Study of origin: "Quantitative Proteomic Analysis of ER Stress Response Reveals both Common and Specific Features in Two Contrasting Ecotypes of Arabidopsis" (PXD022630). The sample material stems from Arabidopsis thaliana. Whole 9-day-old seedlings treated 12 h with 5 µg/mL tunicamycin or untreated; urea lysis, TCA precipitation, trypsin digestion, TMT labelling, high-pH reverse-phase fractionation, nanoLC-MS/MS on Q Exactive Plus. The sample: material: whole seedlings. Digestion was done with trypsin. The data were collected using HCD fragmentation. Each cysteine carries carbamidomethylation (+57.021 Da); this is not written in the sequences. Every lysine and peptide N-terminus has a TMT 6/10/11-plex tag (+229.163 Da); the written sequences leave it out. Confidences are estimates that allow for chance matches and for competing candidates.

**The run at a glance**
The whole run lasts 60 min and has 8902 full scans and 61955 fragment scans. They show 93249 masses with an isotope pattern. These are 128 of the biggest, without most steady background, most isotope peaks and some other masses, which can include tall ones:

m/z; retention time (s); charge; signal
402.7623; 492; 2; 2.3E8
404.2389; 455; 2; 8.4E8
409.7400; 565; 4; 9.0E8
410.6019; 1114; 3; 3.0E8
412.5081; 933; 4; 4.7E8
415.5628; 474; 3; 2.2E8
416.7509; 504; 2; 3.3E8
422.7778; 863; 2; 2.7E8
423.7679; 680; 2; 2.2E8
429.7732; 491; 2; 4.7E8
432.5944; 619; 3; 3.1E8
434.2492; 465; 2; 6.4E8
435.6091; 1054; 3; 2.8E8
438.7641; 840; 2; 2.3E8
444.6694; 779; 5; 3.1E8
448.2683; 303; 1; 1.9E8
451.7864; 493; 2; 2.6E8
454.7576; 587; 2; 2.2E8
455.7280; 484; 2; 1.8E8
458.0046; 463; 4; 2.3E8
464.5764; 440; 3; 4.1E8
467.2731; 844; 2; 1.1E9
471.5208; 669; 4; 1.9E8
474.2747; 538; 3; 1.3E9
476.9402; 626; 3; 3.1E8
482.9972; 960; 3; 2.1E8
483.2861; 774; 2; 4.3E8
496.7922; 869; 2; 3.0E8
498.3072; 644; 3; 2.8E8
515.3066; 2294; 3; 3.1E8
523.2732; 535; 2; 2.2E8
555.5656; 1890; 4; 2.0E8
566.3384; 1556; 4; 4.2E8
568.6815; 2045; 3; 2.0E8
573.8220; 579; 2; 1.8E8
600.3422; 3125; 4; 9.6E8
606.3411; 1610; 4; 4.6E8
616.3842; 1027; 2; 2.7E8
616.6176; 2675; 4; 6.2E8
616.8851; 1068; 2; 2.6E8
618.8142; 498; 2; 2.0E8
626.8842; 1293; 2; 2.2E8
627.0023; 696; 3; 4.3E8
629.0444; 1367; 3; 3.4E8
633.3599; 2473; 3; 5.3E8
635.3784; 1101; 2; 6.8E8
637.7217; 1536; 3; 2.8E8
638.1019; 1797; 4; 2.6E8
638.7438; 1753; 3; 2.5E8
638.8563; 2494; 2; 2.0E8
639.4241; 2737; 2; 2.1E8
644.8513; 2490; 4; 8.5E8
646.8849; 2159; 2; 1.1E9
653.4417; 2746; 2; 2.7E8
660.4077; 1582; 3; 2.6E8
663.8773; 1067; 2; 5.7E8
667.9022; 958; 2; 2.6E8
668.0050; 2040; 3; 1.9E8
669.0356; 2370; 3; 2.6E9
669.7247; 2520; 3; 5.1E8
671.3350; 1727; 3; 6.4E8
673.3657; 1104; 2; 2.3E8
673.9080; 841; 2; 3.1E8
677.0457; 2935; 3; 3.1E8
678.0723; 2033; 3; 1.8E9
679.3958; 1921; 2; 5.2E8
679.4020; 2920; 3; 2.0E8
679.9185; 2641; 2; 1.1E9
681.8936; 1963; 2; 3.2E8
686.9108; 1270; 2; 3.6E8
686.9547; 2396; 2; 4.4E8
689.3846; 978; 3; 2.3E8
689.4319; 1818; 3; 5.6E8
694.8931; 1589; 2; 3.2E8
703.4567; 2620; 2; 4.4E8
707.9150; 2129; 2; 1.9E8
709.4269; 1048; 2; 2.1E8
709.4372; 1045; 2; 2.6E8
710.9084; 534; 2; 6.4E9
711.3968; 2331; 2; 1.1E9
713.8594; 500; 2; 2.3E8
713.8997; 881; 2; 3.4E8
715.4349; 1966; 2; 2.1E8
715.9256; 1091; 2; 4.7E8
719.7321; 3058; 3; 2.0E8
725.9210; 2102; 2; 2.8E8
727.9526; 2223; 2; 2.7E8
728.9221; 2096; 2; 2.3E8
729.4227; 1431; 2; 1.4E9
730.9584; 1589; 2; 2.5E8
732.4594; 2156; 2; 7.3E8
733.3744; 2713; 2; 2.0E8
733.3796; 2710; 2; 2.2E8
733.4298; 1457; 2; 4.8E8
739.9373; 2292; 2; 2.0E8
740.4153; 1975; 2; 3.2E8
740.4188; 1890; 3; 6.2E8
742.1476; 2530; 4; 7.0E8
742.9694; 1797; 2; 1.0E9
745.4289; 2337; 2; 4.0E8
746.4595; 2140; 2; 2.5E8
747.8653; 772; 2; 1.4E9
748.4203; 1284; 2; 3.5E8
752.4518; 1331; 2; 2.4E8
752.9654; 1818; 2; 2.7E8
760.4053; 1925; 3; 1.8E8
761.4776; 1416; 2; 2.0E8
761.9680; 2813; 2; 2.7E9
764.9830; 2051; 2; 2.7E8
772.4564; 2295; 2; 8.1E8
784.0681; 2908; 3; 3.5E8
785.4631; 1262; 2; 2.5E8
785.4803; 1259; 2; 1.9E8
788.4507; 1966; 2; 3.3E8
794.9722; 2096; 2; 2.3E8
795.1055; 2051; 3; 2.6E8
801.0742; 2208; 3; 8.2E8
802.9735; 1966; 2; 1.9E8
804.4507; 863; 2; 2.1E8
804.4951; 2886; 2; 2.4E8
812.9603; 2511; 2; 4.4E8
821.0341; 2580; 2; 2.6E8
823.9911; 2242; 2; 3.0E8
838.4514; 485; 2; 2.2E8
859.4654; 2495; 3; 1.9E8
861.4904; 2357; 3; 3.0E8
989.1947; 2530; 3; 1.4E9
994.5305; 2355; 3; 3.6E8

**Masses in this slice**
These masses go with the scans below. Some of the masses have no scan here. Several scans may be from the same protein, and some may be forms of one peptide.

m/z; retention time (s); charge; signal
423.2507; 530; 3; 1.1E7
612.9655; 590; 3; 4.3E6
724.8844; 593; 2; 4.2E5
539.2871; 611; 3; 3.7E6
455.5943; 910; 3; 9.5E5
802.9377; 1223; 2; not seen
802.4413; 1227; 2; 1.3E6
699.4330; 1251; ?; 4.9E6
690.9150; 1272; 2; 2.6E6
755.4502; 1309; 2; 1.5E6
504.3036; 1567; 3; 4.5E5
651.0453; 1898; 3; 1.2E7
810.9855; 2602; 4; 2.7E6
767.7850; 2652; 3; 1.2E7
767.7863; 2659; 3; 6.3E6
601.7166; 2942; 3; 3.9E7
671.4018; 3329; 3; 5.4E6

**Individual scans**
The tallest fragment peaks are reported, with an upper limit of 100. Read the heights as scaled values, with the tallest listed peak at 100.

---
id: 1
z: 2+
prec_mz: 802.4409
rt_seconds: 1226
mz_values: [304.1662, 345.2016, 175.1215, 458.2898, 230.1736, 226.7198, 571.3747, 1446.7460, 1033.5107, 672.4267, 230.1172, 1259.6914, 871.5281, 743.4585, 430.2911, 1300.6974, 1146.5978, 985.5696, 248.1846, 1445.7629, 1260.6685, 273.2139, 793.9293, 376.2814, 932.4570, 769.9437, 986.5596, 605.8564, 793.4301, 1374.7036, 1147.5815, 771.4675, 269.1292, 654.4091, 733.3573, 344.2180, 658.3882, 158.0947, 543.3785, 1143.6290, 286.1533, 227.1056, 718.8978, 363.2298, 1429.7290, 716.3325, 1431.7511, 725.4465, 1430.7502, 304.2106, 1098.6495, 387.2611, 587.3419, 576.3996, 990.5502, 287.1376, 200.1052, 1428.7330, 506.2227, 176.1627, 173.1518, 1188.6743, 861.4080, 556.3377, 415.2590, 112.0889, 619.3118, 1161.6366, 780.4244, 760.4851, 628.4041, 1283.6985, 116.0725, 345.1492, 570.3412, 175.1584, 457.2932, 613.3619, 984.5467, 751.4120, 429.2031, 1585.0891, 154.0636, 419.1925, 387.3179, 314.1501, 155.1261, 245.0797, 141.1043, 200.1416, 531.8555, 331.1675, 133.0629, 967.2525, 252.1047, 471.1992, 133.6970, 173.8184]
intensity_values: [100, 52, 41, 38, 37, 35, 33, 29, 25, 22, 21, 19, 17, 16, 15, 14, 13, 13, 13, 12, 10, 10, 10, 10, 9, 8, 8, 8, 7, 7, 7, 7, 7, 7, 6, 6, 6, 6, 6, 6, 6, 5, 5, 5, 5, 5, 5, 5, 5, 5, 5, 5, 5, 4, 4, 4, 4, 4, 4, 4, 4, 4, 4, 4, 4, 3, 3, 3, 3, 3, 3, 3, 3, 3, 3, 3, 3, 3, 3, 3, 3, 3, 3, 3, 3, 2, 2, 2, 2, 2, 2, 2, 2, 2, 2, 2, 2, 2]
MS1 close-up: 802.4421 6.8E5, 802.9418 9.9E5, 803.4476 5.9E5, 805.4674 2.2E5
Annotation:
y2	304.1662
b1	345.2016
y1	175.1215
b2	458.2898
tag ion	230.1736
b3	571.3747
y9	1033.5107
b4	672.4267
y11	1259.6914
b6	871.5281
b5	743.4585
a2	430.2911
b10	1300.6974
y10	1146.5978
b7	985.5696
precursor-NH3 2+	793.9293
y8	932.4570
b7 13C	986.5596
precursor-H2O 2+	793.4301
b4-H2O	654.4091
y6	733.3573
y1-NH3	158.0947
a3	543.3785
y2-H2O	286.1533
b11	1429.7290
y6-NH3	716.3325
b11 13C2	1431.7511
b5-H2O	725.4465
b11 13C	1430.7502
b8	1098.6495
y2-NH3	287.1376
internal AQ	200.1052
y4	506.2227
y7	861.4080
imm. R-NH3	112.0889
y5	619.3118
b10-NH3	1283.6985
y3	419.1925
internal AQN	314.1501
internal DE	245.0797
Suggested sequence: DLITAQNLSDER, 0.99
From: Aladin (AAAS, Q8GWR1)

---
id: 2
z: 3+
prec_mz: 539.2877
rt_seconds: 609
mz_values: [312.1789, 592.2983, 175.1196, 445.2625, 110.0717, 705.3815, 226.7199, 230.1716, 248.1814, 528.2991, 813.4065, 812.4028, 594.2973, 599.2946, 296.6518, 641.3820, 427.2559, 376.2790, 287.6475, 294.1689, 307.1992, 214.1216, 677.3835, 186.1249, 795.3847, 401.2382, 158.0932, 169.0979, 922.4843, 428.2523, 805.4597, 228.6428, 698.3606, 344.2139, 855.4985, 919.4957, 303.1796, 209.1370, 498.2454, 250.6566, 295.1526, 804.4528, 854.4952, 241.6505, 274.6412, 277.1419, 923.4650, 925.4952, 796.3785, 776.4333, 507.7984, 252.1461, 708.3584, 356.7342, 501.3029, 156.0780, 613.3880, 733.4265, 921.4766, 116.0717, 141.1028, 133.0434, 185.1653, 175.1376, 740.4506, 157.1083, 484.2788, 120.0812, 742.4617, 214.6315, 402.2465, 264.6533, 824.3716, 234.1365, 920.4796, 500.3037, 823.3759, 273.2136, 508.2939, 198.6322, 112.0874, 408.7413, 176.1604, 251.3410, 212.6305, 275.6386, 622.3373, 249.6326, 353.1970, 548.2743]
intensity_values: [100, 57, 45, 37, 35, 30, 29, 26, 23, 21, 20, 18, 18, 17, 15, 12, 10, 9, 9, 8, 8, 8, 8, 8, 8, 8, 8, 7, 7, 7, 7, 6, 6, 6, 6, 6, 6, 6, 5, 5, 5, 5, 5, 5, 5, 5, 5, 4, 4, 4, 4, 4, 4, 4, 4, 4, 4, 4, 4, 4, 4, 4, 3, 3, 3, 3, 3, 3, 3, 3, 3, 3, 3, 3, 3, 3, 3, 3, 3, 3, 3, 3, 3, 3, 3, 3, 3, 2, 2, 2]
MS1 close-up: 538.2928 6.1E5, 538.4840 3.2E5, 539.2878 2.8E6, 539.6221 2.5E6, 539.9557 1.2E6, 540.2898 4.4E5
Annotation:
y2	312.1789
b3	592.2983
y1	175.1196
b2	445.2625
imm. H	110.0717
b4	705.3815
tag ion	230.1716
b3-CH4SO	528.2991
y7	812.4028
y5	599.2946
b4-CH4SO	641.3820
b2-H2O	427.2559
y2-H2O	294.1689
internal VN	214.1216
a4	677.3835
internal VN-CO	186.1249
y7-NH3	795.3847
y1-NH3	158.0932
y6	698.3606
b1	344.2139
y4	498.2454
y2-NH3	295.1526
b5	804.4528
b6-CH4SO	854.4952
y7-NH3 13C	796.3785
b5-CH4SO	740.4506
y1-H2O	157.1083
imm. R-NH3	112.0874
Suggested sequence: NTM[Oxidation]LVNVTADHR, 0.90
From: Dihydrolipoyllysine-residue acetyltransferase component 4 of pyruvate dehydrogenase complex, chloroplastic (LTA2, Q9SQI8)

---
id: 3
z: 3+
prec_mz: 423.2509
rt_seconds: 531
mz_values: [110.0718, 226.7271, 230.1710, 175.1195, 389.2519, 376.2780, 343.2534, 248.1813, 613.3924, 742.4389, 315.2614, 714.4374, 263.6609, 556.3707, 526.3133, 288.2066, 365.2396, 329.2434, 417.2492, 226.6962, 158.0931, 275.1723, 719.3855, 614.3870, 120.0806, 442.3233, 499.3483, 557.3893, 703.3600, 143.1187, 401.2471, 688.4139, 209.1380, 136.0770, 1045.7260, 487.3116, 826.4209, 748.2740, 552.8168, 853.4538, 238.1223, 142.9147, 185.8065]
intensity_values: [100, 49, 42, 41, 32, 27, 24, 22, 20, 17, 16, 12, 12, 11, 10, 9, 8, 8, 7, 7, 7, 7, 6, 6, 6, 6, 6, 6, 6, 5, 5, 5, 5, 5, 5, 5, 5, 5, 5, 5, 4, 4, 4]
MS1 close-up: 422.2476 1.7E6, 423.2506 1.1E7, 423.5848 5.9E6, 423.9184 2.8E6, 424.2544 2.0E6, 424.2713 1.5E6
Annotation:
imm. H	110.0718
tag ion	230.1710
y1	175.1195
y3	389.2519
b1	343.2534
b5	613.3924
b6	742.4389
a1	315.2614
a6	714.4374
y4 2+	263.6609
b4	556.3707
y4	526.3133
y2	288.2066
precursor-H2O 3+	417.2492
y1-NH3	158.0931
b5 13C	614.3870
b2	442.3233
b3	499.3483
y8	826.4209
Suggested sequence: IVGGGEHTLR, 0.99
From: AP-4 complex subunit mu (AP4M, Q9SB50)

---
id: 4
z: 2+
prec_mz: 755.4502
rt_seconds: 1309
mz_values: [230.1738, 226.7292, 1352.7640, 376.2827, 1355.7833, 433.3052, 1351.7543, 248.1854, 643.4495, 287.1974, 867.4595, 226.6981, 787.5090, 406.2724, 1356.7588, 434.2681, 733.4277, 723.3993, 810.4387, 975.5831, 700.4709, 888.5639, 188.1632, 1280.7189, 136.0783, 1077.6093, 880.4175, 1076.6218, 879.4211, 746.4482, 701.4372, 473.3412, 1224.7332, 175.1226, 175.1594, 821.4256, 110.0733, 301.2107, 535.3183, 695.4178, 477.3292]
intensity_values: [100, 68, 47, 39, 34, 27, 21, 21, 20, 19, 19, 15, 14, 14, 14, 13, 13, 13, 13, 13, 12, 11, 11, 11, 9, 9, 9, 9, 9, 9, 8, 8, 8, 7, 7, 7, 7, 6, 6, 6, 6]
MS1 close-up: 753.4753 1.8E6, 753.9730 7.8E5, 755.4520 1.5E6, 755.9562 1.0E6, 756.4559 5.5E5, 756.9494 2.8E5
Annotation:
tag ion	230.1738
y1	376.2827
y2	433.3052
y4	643.4495
b1	287.1974
b7	867.4595
y6	787.5090
a2	406.2724
b2	434.2681
b5	723.3993
b6	810.4387
y8	975.5831
y5	700.4709
y7	888.5639
b9	1077.6093
y9	1076.6218
precursor-H2O 2+	746.4482
b3	535.3183
Suggested sequence: GFTSTSGPLGK, 0.99
From: hypothetical protein (AT9943_LOCUS8909, A0A7G2EFF7)

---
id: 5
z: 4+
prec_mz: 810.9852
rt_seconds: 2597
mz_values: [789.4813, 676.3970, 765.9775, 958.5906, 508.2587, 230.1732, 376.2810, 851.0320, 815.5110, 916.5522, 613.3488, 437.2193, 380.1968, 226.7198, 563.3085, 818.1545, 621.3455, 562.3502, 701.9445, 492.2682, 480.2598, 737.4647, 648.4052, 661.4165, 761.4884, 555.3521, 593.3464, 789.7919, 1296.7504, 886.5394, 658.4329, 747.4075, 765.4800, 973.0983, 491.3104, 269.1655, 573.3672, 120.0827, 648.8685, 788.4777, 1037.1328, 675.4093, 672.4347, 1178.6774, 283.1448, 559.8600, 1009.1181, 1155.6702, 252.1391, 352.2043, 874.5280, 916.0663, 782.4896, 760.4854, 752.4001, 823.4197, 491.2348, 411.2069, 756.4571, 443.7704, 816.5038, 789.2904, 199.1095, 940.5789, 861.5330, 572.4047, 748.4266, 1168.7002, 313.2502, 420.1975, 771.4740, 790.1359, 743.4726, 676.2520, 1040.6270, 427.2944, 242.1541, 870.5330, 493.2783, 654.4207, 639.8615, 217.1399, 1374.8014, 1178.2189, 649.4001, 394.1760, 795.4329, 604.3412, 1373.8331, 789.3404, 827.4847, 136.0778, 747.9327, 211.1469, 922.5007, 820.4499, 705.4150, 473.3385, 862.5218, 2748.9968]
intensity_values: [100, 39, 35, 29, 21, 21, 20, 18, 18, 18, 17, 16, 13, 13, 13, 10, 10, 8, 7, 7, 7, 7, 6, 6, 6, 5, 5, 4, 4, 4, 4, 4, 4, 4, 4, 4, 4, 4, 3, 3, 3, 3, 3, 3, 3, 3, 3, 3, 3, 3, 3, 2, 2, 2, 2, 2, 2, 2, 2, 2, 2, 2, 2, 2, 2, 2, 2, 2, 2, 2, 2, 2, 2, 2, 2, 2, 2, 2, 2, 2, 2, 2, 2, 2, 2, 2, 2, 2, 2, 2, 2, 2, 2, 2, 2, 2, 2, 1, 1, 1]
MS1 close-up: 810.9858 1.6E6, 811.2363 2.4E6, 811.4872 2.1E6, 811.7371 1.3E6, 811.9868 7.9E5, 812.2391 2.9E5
Annotation:
b5	789.4813
b4	676.3970
y11 2+	765.9775
y7	958.5906
internal PPGQGA	508.2587
tag ion	230.1732
y1	376.2810
y13 2+	851.0320
y12 2+	815.5110
y14 2+	916.5522
internal PPGQG	437.2193
internal PPGQ	380.1968
b3	563.3085
y21 3+	818.1545
y3	562.3502
y9 2+	701.9445
b2	492.2682
y10 2+	737.4647
a4	648.4052
y4	661.4165
a5	761.4884
b11	1296.7504
b6	886.5394
y8 2+	658.4329
y15 2+	973.0983
y2	491.3104
internal GASK	573.3672
imm. F	120.0827
y17 2+	1037.1328
internal PGQ	283.1448
internal PPG	252.1391
y5	760.4854
internal PGQGA	411.2069
internal PT	199.1095
y7-H2O	940.5789
y6	861.5330
b5-H2O	771.4740
y5-NH3	743.4726
b8	1040.6270
internal GAI	242.1541
b2 13C	493.2783
a4 13C	649.4001
internal LP	211.1469
y6 13C	862.5218
Suggested sequence: FDAILPPGQGAIMAVGASKPTVVADK, 0.99
From: Dihydrolipoyllysine-residue acetyltransferase component 4 of pyruvate dehydrogenase complex, chloroplastic (LTA2, Q9SQI8)

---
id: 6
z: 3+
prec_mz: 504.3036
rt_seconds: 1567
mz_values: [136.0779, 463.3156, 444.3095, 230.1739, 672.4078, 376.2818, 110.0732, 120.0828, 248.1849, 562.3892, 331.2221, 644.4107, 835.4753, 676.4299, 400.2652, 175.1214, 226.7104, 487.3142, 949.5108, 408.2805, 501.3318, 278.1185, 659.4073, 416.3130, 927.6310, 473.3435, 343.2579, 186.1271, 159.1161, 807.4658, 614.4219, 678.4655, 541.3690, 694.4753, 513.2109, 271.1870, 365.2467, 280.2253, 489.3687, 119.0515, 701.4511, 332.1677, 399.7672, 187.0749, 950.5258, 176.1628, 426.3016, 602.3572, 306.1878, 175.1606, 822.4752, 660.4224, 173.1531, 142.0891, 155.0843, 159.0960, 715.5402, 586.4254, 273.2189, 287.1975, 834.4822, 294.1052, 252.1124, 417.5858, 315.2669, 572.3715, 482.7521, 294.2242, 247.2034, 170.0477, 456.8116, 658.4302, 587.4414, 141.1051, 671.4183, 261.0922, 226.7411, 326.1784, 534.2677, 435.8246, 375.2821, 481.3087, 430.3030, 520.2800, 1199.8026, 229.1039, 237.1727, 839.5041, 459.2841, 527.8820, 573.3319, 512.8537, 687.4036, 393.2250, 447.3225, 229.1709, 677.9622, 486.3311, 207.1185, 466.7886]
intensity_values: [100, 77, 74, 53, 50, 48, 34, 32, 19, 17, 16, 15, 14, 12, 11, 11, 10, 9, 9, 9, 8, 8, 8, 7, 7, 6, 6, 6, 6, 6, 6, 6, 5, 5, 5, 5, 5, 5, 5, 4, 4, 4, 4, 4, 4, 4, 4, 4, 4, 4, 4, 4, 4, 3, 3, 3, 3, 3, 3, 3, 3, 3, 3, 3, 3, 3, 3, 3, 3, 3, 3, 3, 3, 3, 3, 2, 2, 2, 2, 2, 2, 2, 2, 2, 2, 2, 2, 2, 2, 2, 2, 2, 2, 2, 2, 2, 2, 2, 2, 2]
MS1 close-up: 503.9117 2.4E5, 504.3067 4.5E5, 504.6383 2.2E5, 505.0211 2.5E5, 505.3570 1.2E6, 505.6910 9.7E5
Annotation:
imm. Y	136.0779
y2	463.3156
b2	444.3095
tag ion	230.1739
b4	672.4078
y1	376.2818
y3	562.3892
b1	331.2221
a4	644.4107
b5	835.4753
y4	676.4299
b6	949.5108
internal YN	278.1185
y4-NH3	659.4073
a2	416.3130
a5	807.4658
b3	541.3690
b6 13C	950.5258
b2-H2O	426.3016
y5-NH3	822.4752
y4-H2O	658.4302
internal PM	229.1039
y5	839.5041
Suggested sequence: TIPMYNVSK, 0.99
From: AP-4 complex subunit mu (AP4M, Q9SB50)

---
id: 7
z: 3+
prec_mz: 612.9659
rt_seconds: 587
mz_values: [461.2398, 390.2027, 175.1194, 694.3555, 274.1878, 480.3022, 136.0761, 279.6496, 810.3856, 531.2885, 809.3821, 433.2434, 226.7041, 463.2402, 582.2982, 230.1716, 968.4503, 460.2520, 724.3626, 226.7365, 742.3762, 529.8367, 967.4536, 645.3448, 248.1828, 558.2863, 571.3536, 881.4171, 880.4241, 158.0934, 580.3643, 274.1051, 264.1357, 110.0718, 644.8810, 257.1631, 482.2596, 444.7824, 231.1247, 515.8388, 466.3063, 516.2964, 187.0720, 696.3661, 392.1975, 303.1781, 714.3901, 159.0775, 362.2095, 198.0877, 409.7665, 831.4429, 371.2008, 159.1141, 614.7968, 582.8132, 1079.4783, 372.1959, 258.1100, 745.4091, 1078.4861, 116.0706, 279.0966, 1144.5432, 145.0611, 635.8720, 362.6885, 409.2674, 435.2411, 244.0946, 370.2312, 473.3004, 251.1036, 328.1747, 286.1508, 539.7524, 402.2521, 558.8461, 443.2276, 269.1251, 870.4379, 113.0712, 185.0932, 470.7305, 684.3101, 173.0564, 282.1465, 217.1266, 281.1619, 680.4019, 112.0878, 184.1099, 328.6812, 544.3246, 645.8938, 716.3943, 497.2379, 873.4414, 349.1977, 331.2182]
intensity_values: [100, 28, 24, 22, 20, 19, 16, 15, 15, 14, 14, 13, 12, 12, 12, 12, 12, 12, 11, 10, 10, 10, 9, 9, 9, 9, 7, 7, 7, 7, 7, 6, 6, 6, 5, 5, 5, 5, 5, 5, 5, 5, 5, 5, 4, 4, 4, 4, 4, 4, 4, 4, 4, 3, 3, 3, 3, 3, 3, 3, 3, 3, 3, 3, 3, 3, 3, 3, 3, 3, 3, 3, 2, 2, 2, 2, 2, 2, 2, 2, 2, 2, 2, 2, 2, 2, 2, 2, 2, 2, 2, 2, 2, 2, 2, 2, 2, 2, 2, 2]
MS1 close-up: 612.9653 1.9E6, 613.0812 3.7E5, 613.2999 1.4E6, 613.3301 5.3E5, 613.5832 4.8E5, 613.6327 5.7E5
Annotation:
b2	461.2398
b1	390.2027
y1	175.1194
y6	694.3555
y2	274.1878
imm. Y	136.0761
y5	531.2885
y7	809.3821
a2	433.2434
tag ion	230.1716
y4	460.2520
b5	742.3762
y9	967.4536
b3	558.2863
y8 13C	881.4171
y8	880.4241
y1-NH3	158.0934
internal SAD	274.1051
internal PPS-H2O	264.1357
y2-NH3	257.1631
internal AD	187.0720
a5	714.3901
internal SA	159.0775
a1	362.2095
y10-NH3 13C	1079.4783
internal AGE	258.1100
y10-NH3	1078.4861
internal DY	279.0966
internal DY-CO	251.1036
y10-NH3 2+	539.7524
b2-H2O	443.2276
b6	870.4379
internal PS	185.0932
internal PPS	282.1465
imm. R-NH3	112.0878
internal PPSQS	497.2379
Suggested sequence: CAPPSQSADYAGEVR, 0.90
From: hypothetical protein (AT9943_LOCUS8909, A0A7G2EFF7)

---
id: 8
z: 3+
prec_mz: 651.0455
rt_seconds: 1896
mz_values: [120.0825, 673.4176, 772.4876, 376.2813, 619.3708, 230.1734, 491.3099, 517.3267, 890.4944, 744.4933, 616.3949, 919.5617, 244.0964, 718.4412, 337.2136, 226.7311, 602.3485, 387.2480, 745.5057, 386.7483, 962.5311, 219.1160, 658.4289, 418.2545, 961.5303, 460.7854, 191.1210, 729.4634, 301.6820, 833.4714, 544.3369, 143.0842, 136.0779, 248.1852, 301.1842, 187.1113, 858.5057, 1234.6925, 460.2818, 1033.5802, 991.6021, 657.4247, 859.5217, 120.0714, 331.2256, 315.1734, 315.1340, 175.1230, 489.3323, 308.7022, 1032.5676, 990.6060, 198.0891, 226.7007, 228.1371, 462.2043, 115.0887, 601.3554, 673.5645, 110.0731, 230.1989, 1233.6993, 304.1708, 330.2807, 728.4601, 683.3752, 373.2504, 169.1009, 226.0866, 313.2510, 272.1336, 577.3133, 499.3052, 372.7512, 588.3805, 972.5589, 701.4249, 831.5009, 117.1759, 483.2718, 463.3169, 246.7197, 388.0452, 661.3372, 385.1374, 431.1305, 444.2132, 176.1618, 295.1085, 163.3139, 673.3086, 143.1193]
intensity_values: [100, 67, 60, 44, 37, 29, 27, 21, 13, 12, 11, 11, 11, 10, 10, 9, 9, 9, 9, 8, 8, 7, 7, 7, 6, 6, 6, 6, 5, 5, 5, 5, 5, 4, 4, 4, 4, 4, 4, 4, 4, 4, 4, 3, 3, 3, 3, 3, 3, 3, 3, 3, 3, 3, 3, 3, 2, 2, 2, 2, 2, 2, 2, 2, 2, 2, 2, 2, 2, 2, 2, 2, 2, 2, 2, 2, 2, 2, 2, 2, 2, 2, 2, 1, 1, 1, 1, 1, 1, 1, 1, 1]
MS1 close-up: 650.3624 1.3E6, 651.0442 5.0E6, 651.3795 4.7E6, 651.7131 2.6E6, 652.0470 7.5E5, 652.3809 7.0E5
Annotation:
imm. F	120.0825
b5	673.4176
b6	772.4876
y1	376.2813
y3	619.3708
tag ion	230.1734
y2	491.3099
b3	517.3267
y6	890.4944
a6	744.4933
b4	616.3949
b7	919.5617
internal QD	244.0964
y4	718.4412
y3-NH3	602.3485
a6 13C	745.5057
internal FA	219.1160
b2	418.2545
y7	961.5303
internal FA-CO	191.1210
y5	833.4714
internal AA	143.0842
y3-H2O 2+	301.1842
internal SV	187.1113
y8 13C	1033.5802
b1	331.2256
internal AAGD	315.1340
a3	489.3323
y8	1032.5676
b8	990.6060
internal VQ	228.1371
internal AA-CO	115.0887
y3-H2O	601.3554
b11	1233.6993
internal GVF	304.1708
internal SV-H2O	169.1009
Suggested sequence: TSVVGVFAAGDVQDK, 0.99
From: Thioredoxin reductase 2 (NTR2, Q39242)

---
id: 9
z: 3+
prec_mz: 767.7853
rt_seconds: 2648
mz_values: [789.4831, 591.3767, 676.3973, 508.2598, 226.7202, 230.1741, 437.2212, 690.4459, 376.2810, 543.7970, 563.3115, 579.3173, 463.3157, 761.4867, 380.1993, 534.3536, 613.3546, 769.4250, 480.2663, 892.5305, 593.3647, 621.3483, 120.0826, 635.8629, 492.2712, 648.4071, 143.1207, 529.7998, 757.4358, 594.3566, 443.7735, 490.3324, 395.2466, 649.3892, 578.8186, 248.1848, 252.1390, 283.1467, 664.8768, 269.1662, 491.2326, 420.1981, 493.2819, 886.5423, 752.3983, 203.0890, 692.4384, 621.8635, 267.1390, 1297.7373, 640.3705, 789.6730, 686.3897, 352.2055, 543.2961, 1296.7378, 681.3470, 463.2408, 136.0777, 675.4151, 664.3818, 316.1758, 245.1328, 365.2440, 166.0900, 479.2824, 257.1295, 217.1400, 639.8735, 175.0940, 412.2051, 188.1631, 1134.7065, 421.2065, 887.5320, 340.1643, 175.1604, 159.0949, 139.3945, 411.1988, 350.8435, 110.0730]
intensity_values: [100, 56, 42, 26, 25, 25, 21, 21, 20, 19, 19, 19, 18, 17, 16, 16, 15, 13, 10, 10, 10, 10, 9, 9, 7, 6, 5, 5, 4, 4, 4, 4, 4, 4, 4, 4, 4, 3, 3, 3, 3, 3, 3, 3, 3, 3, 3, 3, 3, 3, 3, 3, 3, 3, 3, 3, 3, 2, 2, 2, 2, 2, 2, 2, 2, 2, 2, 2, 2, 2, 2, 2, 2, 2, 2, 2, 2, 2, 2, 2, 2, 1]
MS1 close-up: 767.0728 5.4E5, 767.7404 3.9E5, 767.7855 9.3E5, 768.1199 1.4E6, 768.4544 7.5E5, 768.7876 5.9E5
Relative to scan 5, this peptide measures about 939.58 Da lighter. Recurring here: scan 5's b2, b3, b4, b5, b6, b11 and y1.
Annotation:
b5	789.4831
y4	591.3767
b4	676.3973
internal PPGQGA	508.2598
tag ion	230.1741
internal PPGQG	437.2212
y5	690.4459
y1	376.2810
b3	563.3115
y2	463.3157
y6	761.4867
internal PPGQ	380.1993
y3	534.3536
y7	892.5305
imm. F	120.0826
b2	492.2712
a4	648.4071
internal PPG	252.1390
internal PGQ	283.1467
b2 13C	493.2819
b6	886.5423
internal MA	203.0890
b11 13C	1297.7373
b11	1296.7378
internal AIM	316.1758
internal IM	245.1328
internal QGA	257.1295
internal IM-CO	217.1400
internal MA-CO	175.0940
b6 13C	887.5320
internal PGQG	340.1643
internal PGQGA	411.1988
Suggested sequence: FDAILPPGQGAIMAVGASK, 0.99
From: Dihydrolipoyllysine-residue acetyltransferase component 4 of pyruvate dehydrogenase complex, chloroplastic (LTA2, Q9SQI8)

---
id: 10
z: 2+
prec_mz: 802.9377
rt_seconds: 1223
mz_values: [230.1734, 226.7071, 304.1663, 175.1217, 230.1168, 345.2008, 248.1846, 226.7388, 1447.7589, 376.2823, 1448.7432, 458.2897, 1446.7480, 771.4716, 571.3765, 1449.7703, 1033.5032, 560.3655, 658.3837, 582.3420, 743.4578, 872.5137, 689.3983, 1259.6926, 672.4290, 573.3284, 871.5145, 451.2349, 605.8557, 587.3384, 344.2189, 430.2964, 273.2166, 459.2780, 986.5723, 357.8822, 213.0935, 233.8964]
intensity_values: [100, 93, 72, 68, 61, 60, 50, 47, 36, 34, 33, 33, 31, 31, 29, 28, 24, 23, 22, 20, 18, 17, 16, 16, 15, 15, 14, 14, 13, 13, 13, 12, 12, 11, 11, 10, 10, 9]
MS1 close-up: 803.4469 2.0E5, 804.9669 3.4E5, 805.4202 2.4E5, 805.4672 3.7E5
Annotation:
tag ion	230.1734
y2	304.1663
y1	175.1217
b1	345.2008
b2	458.2897
b3	571.3765
y9	1033.5032
b5	743.4578
b6 13C	872.5137
y11	1259.6926
b4	672.4290
b6	871.5145
a2	430.2964
Suggested sequence: DLITAQNLSDER isolated at M+1, 0.99
From: Aladin (AAAS, Q8GWR1)

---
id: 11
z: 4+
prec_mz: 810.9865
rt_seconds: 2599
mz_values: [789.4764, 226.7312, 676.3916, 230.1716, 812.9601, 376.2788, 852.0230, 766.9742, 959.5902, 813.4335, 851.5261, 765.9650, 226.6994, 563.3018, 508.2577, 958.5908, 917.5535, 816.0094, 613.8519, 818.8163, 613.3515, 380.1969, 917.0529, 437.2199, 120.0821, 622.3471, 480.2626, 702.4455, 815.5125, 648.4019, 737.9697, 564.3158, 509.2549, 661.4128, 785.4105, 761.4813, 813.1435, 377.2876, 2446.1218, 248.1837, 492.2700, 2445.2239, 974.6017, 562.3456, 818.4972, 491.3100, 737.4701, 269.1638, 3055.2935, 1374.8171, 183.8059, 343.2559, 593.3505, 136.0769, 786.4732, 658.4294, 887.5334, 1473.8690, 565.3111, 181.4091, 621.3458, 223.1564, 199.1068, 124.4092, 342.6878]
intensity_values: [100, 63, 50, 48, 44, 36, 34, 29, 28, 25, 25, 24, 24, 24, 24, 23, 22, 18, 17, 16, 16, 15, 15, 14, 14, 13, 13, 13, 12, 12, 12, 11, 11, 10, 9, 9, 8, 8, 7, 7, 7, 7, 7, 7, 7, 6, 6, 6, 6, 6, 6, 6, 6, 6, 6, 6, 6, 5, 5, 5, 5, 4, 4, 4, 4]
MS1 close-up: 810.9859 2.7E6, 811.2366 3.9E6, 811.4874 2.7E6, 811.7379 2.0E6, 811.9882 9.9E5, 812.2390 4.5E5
Same precursor as scan 5 and at about the same time. Recurring here: scan 5's y2, y3, y4, y7, y8 2+, y10 2+, y11 2+ and y12 2+.
Annotation:
b5	789.4764
b4	676.3916
tag ion	230.1716
y1	376.2788
y11 2+	765.9650
b3	563.3018
internal PPGQGA	508.2577
y7	958.5908
y12 2+ 13C	816.0094
internal PPGQ	380.1969
internal PPGQG	437.2199
imm. F	120.0821
y12 2+	815.5125
a4	648.4019
internal PPGQGA 13C	509.2549
y4	661.4128
a5	761.4813
y1 13C	377.2876
b2	492.2700
y3	562.3456
y2	491.3100
y10 2+	737.4701
y8 2+	658.4294
Suggested sequence: FDAILPPGQGAIMAVGASKPTVVADK, 0.99
From: Dihydrolipoyllysine-residue acetyltransferase component 4 of pyruvate dehydrogenase complex, chloroplastic (LTA2, Q9SQI8)

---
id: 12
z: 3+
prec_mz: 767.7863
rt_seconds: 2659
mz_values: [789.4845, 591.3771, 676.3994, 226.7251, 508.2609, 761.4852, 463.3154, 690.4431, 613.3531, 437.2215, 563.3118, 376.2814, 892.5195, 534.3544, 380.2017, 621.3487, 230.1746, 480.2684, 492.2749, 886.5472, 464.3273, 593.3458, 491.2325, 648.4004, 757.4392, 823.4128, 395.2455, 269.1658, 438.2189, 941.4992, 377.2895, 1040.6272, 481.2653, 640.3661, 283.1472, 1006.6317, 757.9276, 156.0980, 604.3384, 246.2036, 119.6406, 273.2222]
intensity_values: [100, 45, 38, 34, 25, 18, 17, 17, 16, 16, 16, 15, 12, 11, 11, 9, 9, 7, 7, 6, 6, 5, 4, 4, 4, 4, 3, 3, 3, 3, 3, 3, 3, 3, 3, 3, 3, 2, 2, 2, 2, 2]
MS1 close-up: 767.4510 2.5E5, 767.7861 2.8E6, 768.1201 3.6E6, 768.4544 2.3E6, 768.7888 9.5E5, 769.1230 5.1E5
Same precursor as scan 9 and at about the same time. The peaks in common include scan 9's b6, y1, y2, y3, y4, y5, y6 and y7.
Annotation:
b5	789.4845
y4	591.3771
b4	676.3994
internal PPGQGA	508.2609
y6	761.4852
y2	463.3154
y5	690.4431
internal PPGQG	437.2215
b3	563.3118
y1	376.2814
y7	892.5195
y3	534.3544
internal PPGQ	380.2017
tag ion	230.1746
b2	492.2749
b6	886.5472
a4	648.4004
internal PPGQG 13C	438.2189
y1 13C	377.2895
internal PGQ	283.1472
Suggested sequence: FDAILPPGQGAIMAVGASK, 0.99
From: Dihydrolipoyllysine-residue acetyltransferase component 4 of pyruvate dehydrogenase complex, chloroplastic (LTA2, Q9SQI8)

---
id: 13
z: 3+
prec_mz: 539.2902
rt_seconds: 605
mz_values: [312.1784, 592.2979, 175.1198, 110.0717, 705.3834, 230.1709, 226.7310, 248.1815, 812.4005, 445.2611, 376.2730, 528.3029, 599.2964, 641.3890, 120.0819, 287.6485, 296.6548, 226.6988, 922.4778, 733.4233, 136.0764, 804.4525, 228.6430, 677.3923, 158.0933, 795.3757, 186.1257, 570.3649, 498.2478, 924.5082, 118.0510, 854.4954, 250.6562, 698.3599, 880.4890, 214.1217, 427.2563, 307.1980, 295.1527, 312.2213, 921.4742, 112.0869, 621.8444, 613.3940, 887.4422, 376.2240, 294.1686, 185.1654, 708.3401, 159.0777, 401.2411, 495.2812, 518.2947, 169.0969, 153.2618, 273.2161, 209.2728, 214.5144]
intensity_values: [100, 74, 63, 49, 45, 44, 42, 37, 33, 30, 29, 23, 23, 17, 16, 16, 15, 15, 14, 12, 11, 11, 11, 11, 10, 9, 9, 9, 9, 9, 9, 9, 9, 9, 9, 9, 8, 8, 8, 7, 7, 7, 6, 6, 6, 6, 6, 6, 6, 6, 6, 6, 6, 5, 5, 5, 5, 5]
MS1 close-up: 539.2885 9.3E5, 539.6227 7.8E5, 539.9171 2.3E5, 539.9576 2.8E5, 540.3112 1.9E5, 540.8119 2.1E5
Same precursor as scan 2 and at about the same time. Shared peaks include scan 2's b4, b5, y1, y2, y4, y5, y6 and y7.
Annotation:
y2	312.1784
b3	592.2979
y1	175.1198
imm. H	110.0717
b4	705.3834
tag ion	230.1709
y7	812.4005
b2	445.2611
b3-CH4SO	528.3029
y5	599.2964
b4-CH4SO	641.3890
b5	804.4525
a4	677.3923
y1-NH3	158.0933
y7-NH3	795.3757
internal VN-CO	186.1257
y4	498.2478
b6-CH4SO	854.4954
y6	698.3599
internal VN	214.1217
b2-H2O	427.2563
y2-NH3	295.1527
imm. R-NH3	112.0869
y2-H2O	294.1686
Suggested sequence: NTM[Oxidation]LVNVTADHR, 0.99
From: Dihydrolipoyllysine-residue acetyltransferase component 4 of pyruvate dehydrogenase complex, chloroplastic (LTA2, Q9SQI8)

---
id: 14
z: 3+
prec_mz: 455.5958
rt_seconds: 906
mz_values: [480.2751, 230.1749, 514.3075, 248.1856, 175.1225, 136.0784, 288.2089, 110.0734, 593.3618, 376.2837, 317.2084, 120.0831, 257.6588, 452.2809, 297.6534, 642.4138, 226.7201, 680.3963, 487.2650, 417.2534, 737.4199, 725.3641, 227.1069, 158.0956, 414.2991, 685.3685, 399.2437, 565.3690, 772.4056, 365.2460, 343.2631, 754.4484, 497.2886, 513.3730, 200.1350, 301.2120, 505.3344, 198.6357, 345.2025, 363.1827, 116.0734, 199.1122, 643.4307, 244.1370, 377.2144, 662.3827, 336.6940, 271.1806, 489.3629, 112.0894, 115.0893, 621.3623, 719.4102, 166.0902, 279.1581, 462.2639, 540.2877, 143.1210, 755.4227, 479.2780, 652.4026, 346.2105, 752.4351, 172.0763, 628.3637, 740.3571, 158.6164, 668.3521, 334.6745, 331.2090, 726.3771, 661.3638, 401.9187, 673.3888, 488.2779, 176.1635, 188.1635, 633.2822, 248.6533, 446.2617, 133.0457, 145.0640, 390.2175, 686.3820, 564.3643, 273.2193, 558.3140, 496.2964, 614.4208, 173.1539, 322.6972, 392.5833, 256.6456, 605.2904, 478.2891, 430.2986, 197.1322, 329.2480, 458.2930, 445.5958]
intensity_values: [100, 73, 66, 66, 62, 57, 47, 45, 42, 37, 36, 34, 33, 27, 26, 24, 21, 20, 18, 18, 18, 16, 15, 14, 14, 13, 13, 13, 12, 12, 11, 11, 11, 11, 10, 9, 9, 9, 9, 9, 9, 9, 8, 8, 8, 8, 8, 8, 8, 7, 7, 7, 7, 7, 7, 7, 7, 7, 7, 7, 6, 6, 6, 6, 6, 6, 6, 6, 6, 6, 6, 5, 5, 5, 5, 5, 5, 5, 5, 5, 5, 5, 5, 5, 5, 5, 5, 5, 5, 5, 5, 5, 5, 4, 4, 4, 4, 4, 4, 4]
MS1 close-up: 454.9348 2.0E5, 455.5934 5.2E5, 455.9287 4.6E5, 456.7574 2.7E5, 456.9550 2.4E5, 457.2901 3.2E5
Annotation:
b2	480.2751
tag ion	230.1749
y4	514.3075
y1	175.1225
imm. Y	136.0784
y2	288.2089
b3	593.3618
b1	317.2084
y4 2+	257.6588
a2	452.2809
b4	680.3963
y3	417.2534
b5	737.4199
internal PE	227.1069
y1-NH3	158.0956
y3-H2O	399.2437
a3	565.3690
y7	772.4056
internal PE-CO	199.1122
b4-H2O	662.3827
y2-NH3	271.1806
imm. R-NH3	112.0894
b5-H2O	719.4102
b2-H2O	462.2639
a4	652.4026
internal GN	172.0763
y6-NH3	668.3521
y6-NH3 2+	334.6745
y4-H2O 2+	248.6533
internal SG	145.0640
y4-H2O	496.2964
Suggested sequence: SYLSGNPEIR, 0.99
From: AP-4 complex subunit mu (AP4M, Q9SB50)

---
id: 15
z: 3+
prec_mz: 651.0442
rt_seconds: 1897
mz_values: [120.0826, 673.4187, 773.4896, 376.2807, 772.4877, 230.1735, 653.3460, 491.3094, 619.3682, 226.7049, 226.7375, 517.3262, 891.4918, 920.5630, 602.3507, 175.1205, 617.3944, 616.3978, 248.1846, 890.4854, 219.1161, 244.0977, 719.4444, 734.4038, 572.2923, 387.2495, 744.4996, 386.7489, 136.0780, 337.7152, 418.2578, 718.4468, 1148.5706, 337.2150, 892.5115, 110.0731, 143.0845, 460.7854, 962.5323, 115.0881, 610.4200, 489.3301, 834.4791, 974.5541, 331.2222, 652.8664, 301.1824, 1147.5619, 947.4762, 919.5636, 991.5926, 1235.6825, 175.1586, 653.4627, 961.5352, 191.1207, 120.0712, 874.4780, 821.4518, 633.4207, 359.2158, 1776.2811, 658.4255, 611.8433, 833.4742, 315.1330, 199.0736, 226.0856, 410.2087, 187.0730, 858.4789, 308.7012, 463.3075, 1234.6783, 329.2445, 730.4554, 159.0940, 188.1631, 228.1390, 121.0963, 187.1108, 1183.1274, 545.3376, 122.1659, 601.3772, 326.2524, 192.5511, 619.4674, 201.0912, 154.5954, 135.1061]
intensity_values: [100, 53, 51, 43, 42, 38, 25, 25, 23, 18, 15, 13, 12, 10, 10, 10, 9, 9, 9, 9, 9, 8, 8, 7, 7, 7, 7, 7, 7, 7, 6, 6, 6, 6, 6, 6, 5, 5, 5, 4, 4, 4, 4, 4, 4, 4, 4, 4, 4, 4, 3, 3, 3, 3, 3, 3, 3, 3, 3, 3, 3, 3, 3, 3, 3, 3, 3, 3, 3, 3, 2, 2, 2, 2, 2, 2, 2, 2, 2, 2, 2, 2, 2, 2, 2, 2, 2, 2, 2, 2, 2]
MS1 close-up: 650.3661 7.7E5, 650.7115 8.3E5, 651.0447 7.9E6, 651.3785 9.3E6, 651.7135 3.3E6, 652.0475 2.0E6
Same precursor as scan 8 and at about the same time. Shared peaks include scan 8's b7, y1, y2, y3, y4, y5, y6 and y7.
Annotation:
imm. F	120.0826
b5	673.4187
y1	376.2807
b6	772.4877
tag ion	230.1735
y2	491.3094
y3	619.3682
b3	517.3262
y3-NH3	602.3507
b4	616.3978
y6	890.4854
internal FA	219.1161
internal QD	244.0977
a6	744.4996
b2	418.2578
y4	718.4468
internal AA	143.0845
internal AA-CO	115.0881
a3	489.3301
b1	331.2222
y3-H2O 2+	301.1824
b7	919.5636
y7	961.5352
internal FA-CO	191.1207
y5	833.4742
internal AAGD	315.1330
internal VQ	228.1390
internal SV	187.1108
Suggested sequence: TSVVGVFAAGDVQDK, 0.99
From: Thioredoxin reductase 2 (NTR2, Q39242)

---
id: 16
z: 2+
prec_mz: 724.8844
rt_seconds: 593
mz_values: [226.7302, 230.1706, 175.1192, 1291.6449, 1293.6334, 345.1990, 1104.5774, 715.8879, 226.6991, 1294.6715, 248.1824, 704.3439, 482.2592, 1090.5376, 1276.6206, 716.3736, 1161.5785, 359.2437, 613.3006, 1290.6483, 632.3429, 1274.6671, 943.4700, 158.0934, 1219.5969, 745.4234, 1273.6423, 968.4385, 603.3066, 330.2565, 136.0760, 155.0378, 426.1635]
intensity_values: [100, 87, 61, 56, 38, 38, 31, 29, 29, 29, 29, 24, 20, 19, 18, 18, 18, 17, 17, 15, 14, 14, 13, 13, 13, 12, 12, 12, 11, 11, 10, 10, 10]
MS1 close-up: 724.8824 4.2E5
Annotation:
tag ion	230.1706
y1	175.1192
b1	345.1990
y11	1104.5774
precursor-H2O 2+	715.8879
b5	704.3439
b9	1090.5376
precursor-NH3 2+	716.3736
b10	1161.5785
y3	359.2437
y6	632.3429
b11	1274.6671
b8-H2O	943.4700
y1-NH3	158.0934
y7	745.4234
b4	603.3066
Suggested sequence: DSGNTIGSEAIR, 0.95
From: DNA-directed RNA polymerase III subunit RPC3 (T2J13.160, Q9SMT8)

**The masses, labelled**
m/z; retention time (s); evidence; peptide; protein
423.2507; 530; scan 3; IVGGGEHTLR; AP4M
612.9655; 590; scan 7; CAPPSQSADYAGEVR; hypothetical protein (A0A7G2EFF7)
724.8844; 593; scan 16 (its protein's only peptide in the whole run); DSGNTIGSEAIR; T2J13.160 (rests on one peptide)
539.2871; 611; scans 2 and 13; NTM[Oxidation]LVNVTADHR; LTA2
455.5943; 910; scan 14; SYLSGNPEIR; AP4M
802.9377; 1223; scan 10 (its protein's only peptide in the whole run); DLITAQNLSDER isolated at M+1; AAAS (rests on one peptide)
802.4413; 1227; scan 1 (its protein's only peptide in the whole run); DLITAQNLSDER; AAAS (rests on one peptide)
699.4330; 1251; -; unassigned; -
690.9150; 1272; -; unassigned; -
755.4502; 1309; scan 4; GFTSTSGPLGK; hypothetical protein (A0A7G2EFF7)
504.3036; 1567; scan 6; TIPMYNVSK; AP4M
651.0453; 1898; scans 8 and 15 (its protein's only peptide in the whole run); TSVVGVFAAGDVQDK; NTR2 (rests on one peptide)
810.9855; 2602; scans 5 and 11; FDAILPPGQGAIMAVGASKPTVVADK; LTA2
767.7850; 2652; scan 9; FDAILPPGQGAIMAVGASK; LTA2
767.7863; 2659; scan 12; FDAILPPGQGAIMAVGASK; LTA2
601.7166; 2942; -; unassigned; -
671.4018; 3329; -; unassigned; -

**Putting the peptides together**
- Scans 2, 5, 9, 11, 12 and 13: 3 peptides of Dihydrolipoyllysine-residue acetyltransferase component 4 of pyruvate dehydrogenase complex, chloroplastic (LTA2, Q9SQI8). These scans cover residues 410-435 and 443-454 of its 480 residues.
- Scans 3, 6 and 14: 3 peptides of AP-4 complex subunit mu (AP4M, Q9SB50). These scans cover residues 218-227, 375-384 and 409-417 of its 451 residues.
- Scans 4 and 7: 2 peptides of hypothetical protein (AT9943_LOCUS8909, A0A7G2EFF7). These scans cover residues 153-167 and 313-323 of its 351 residues.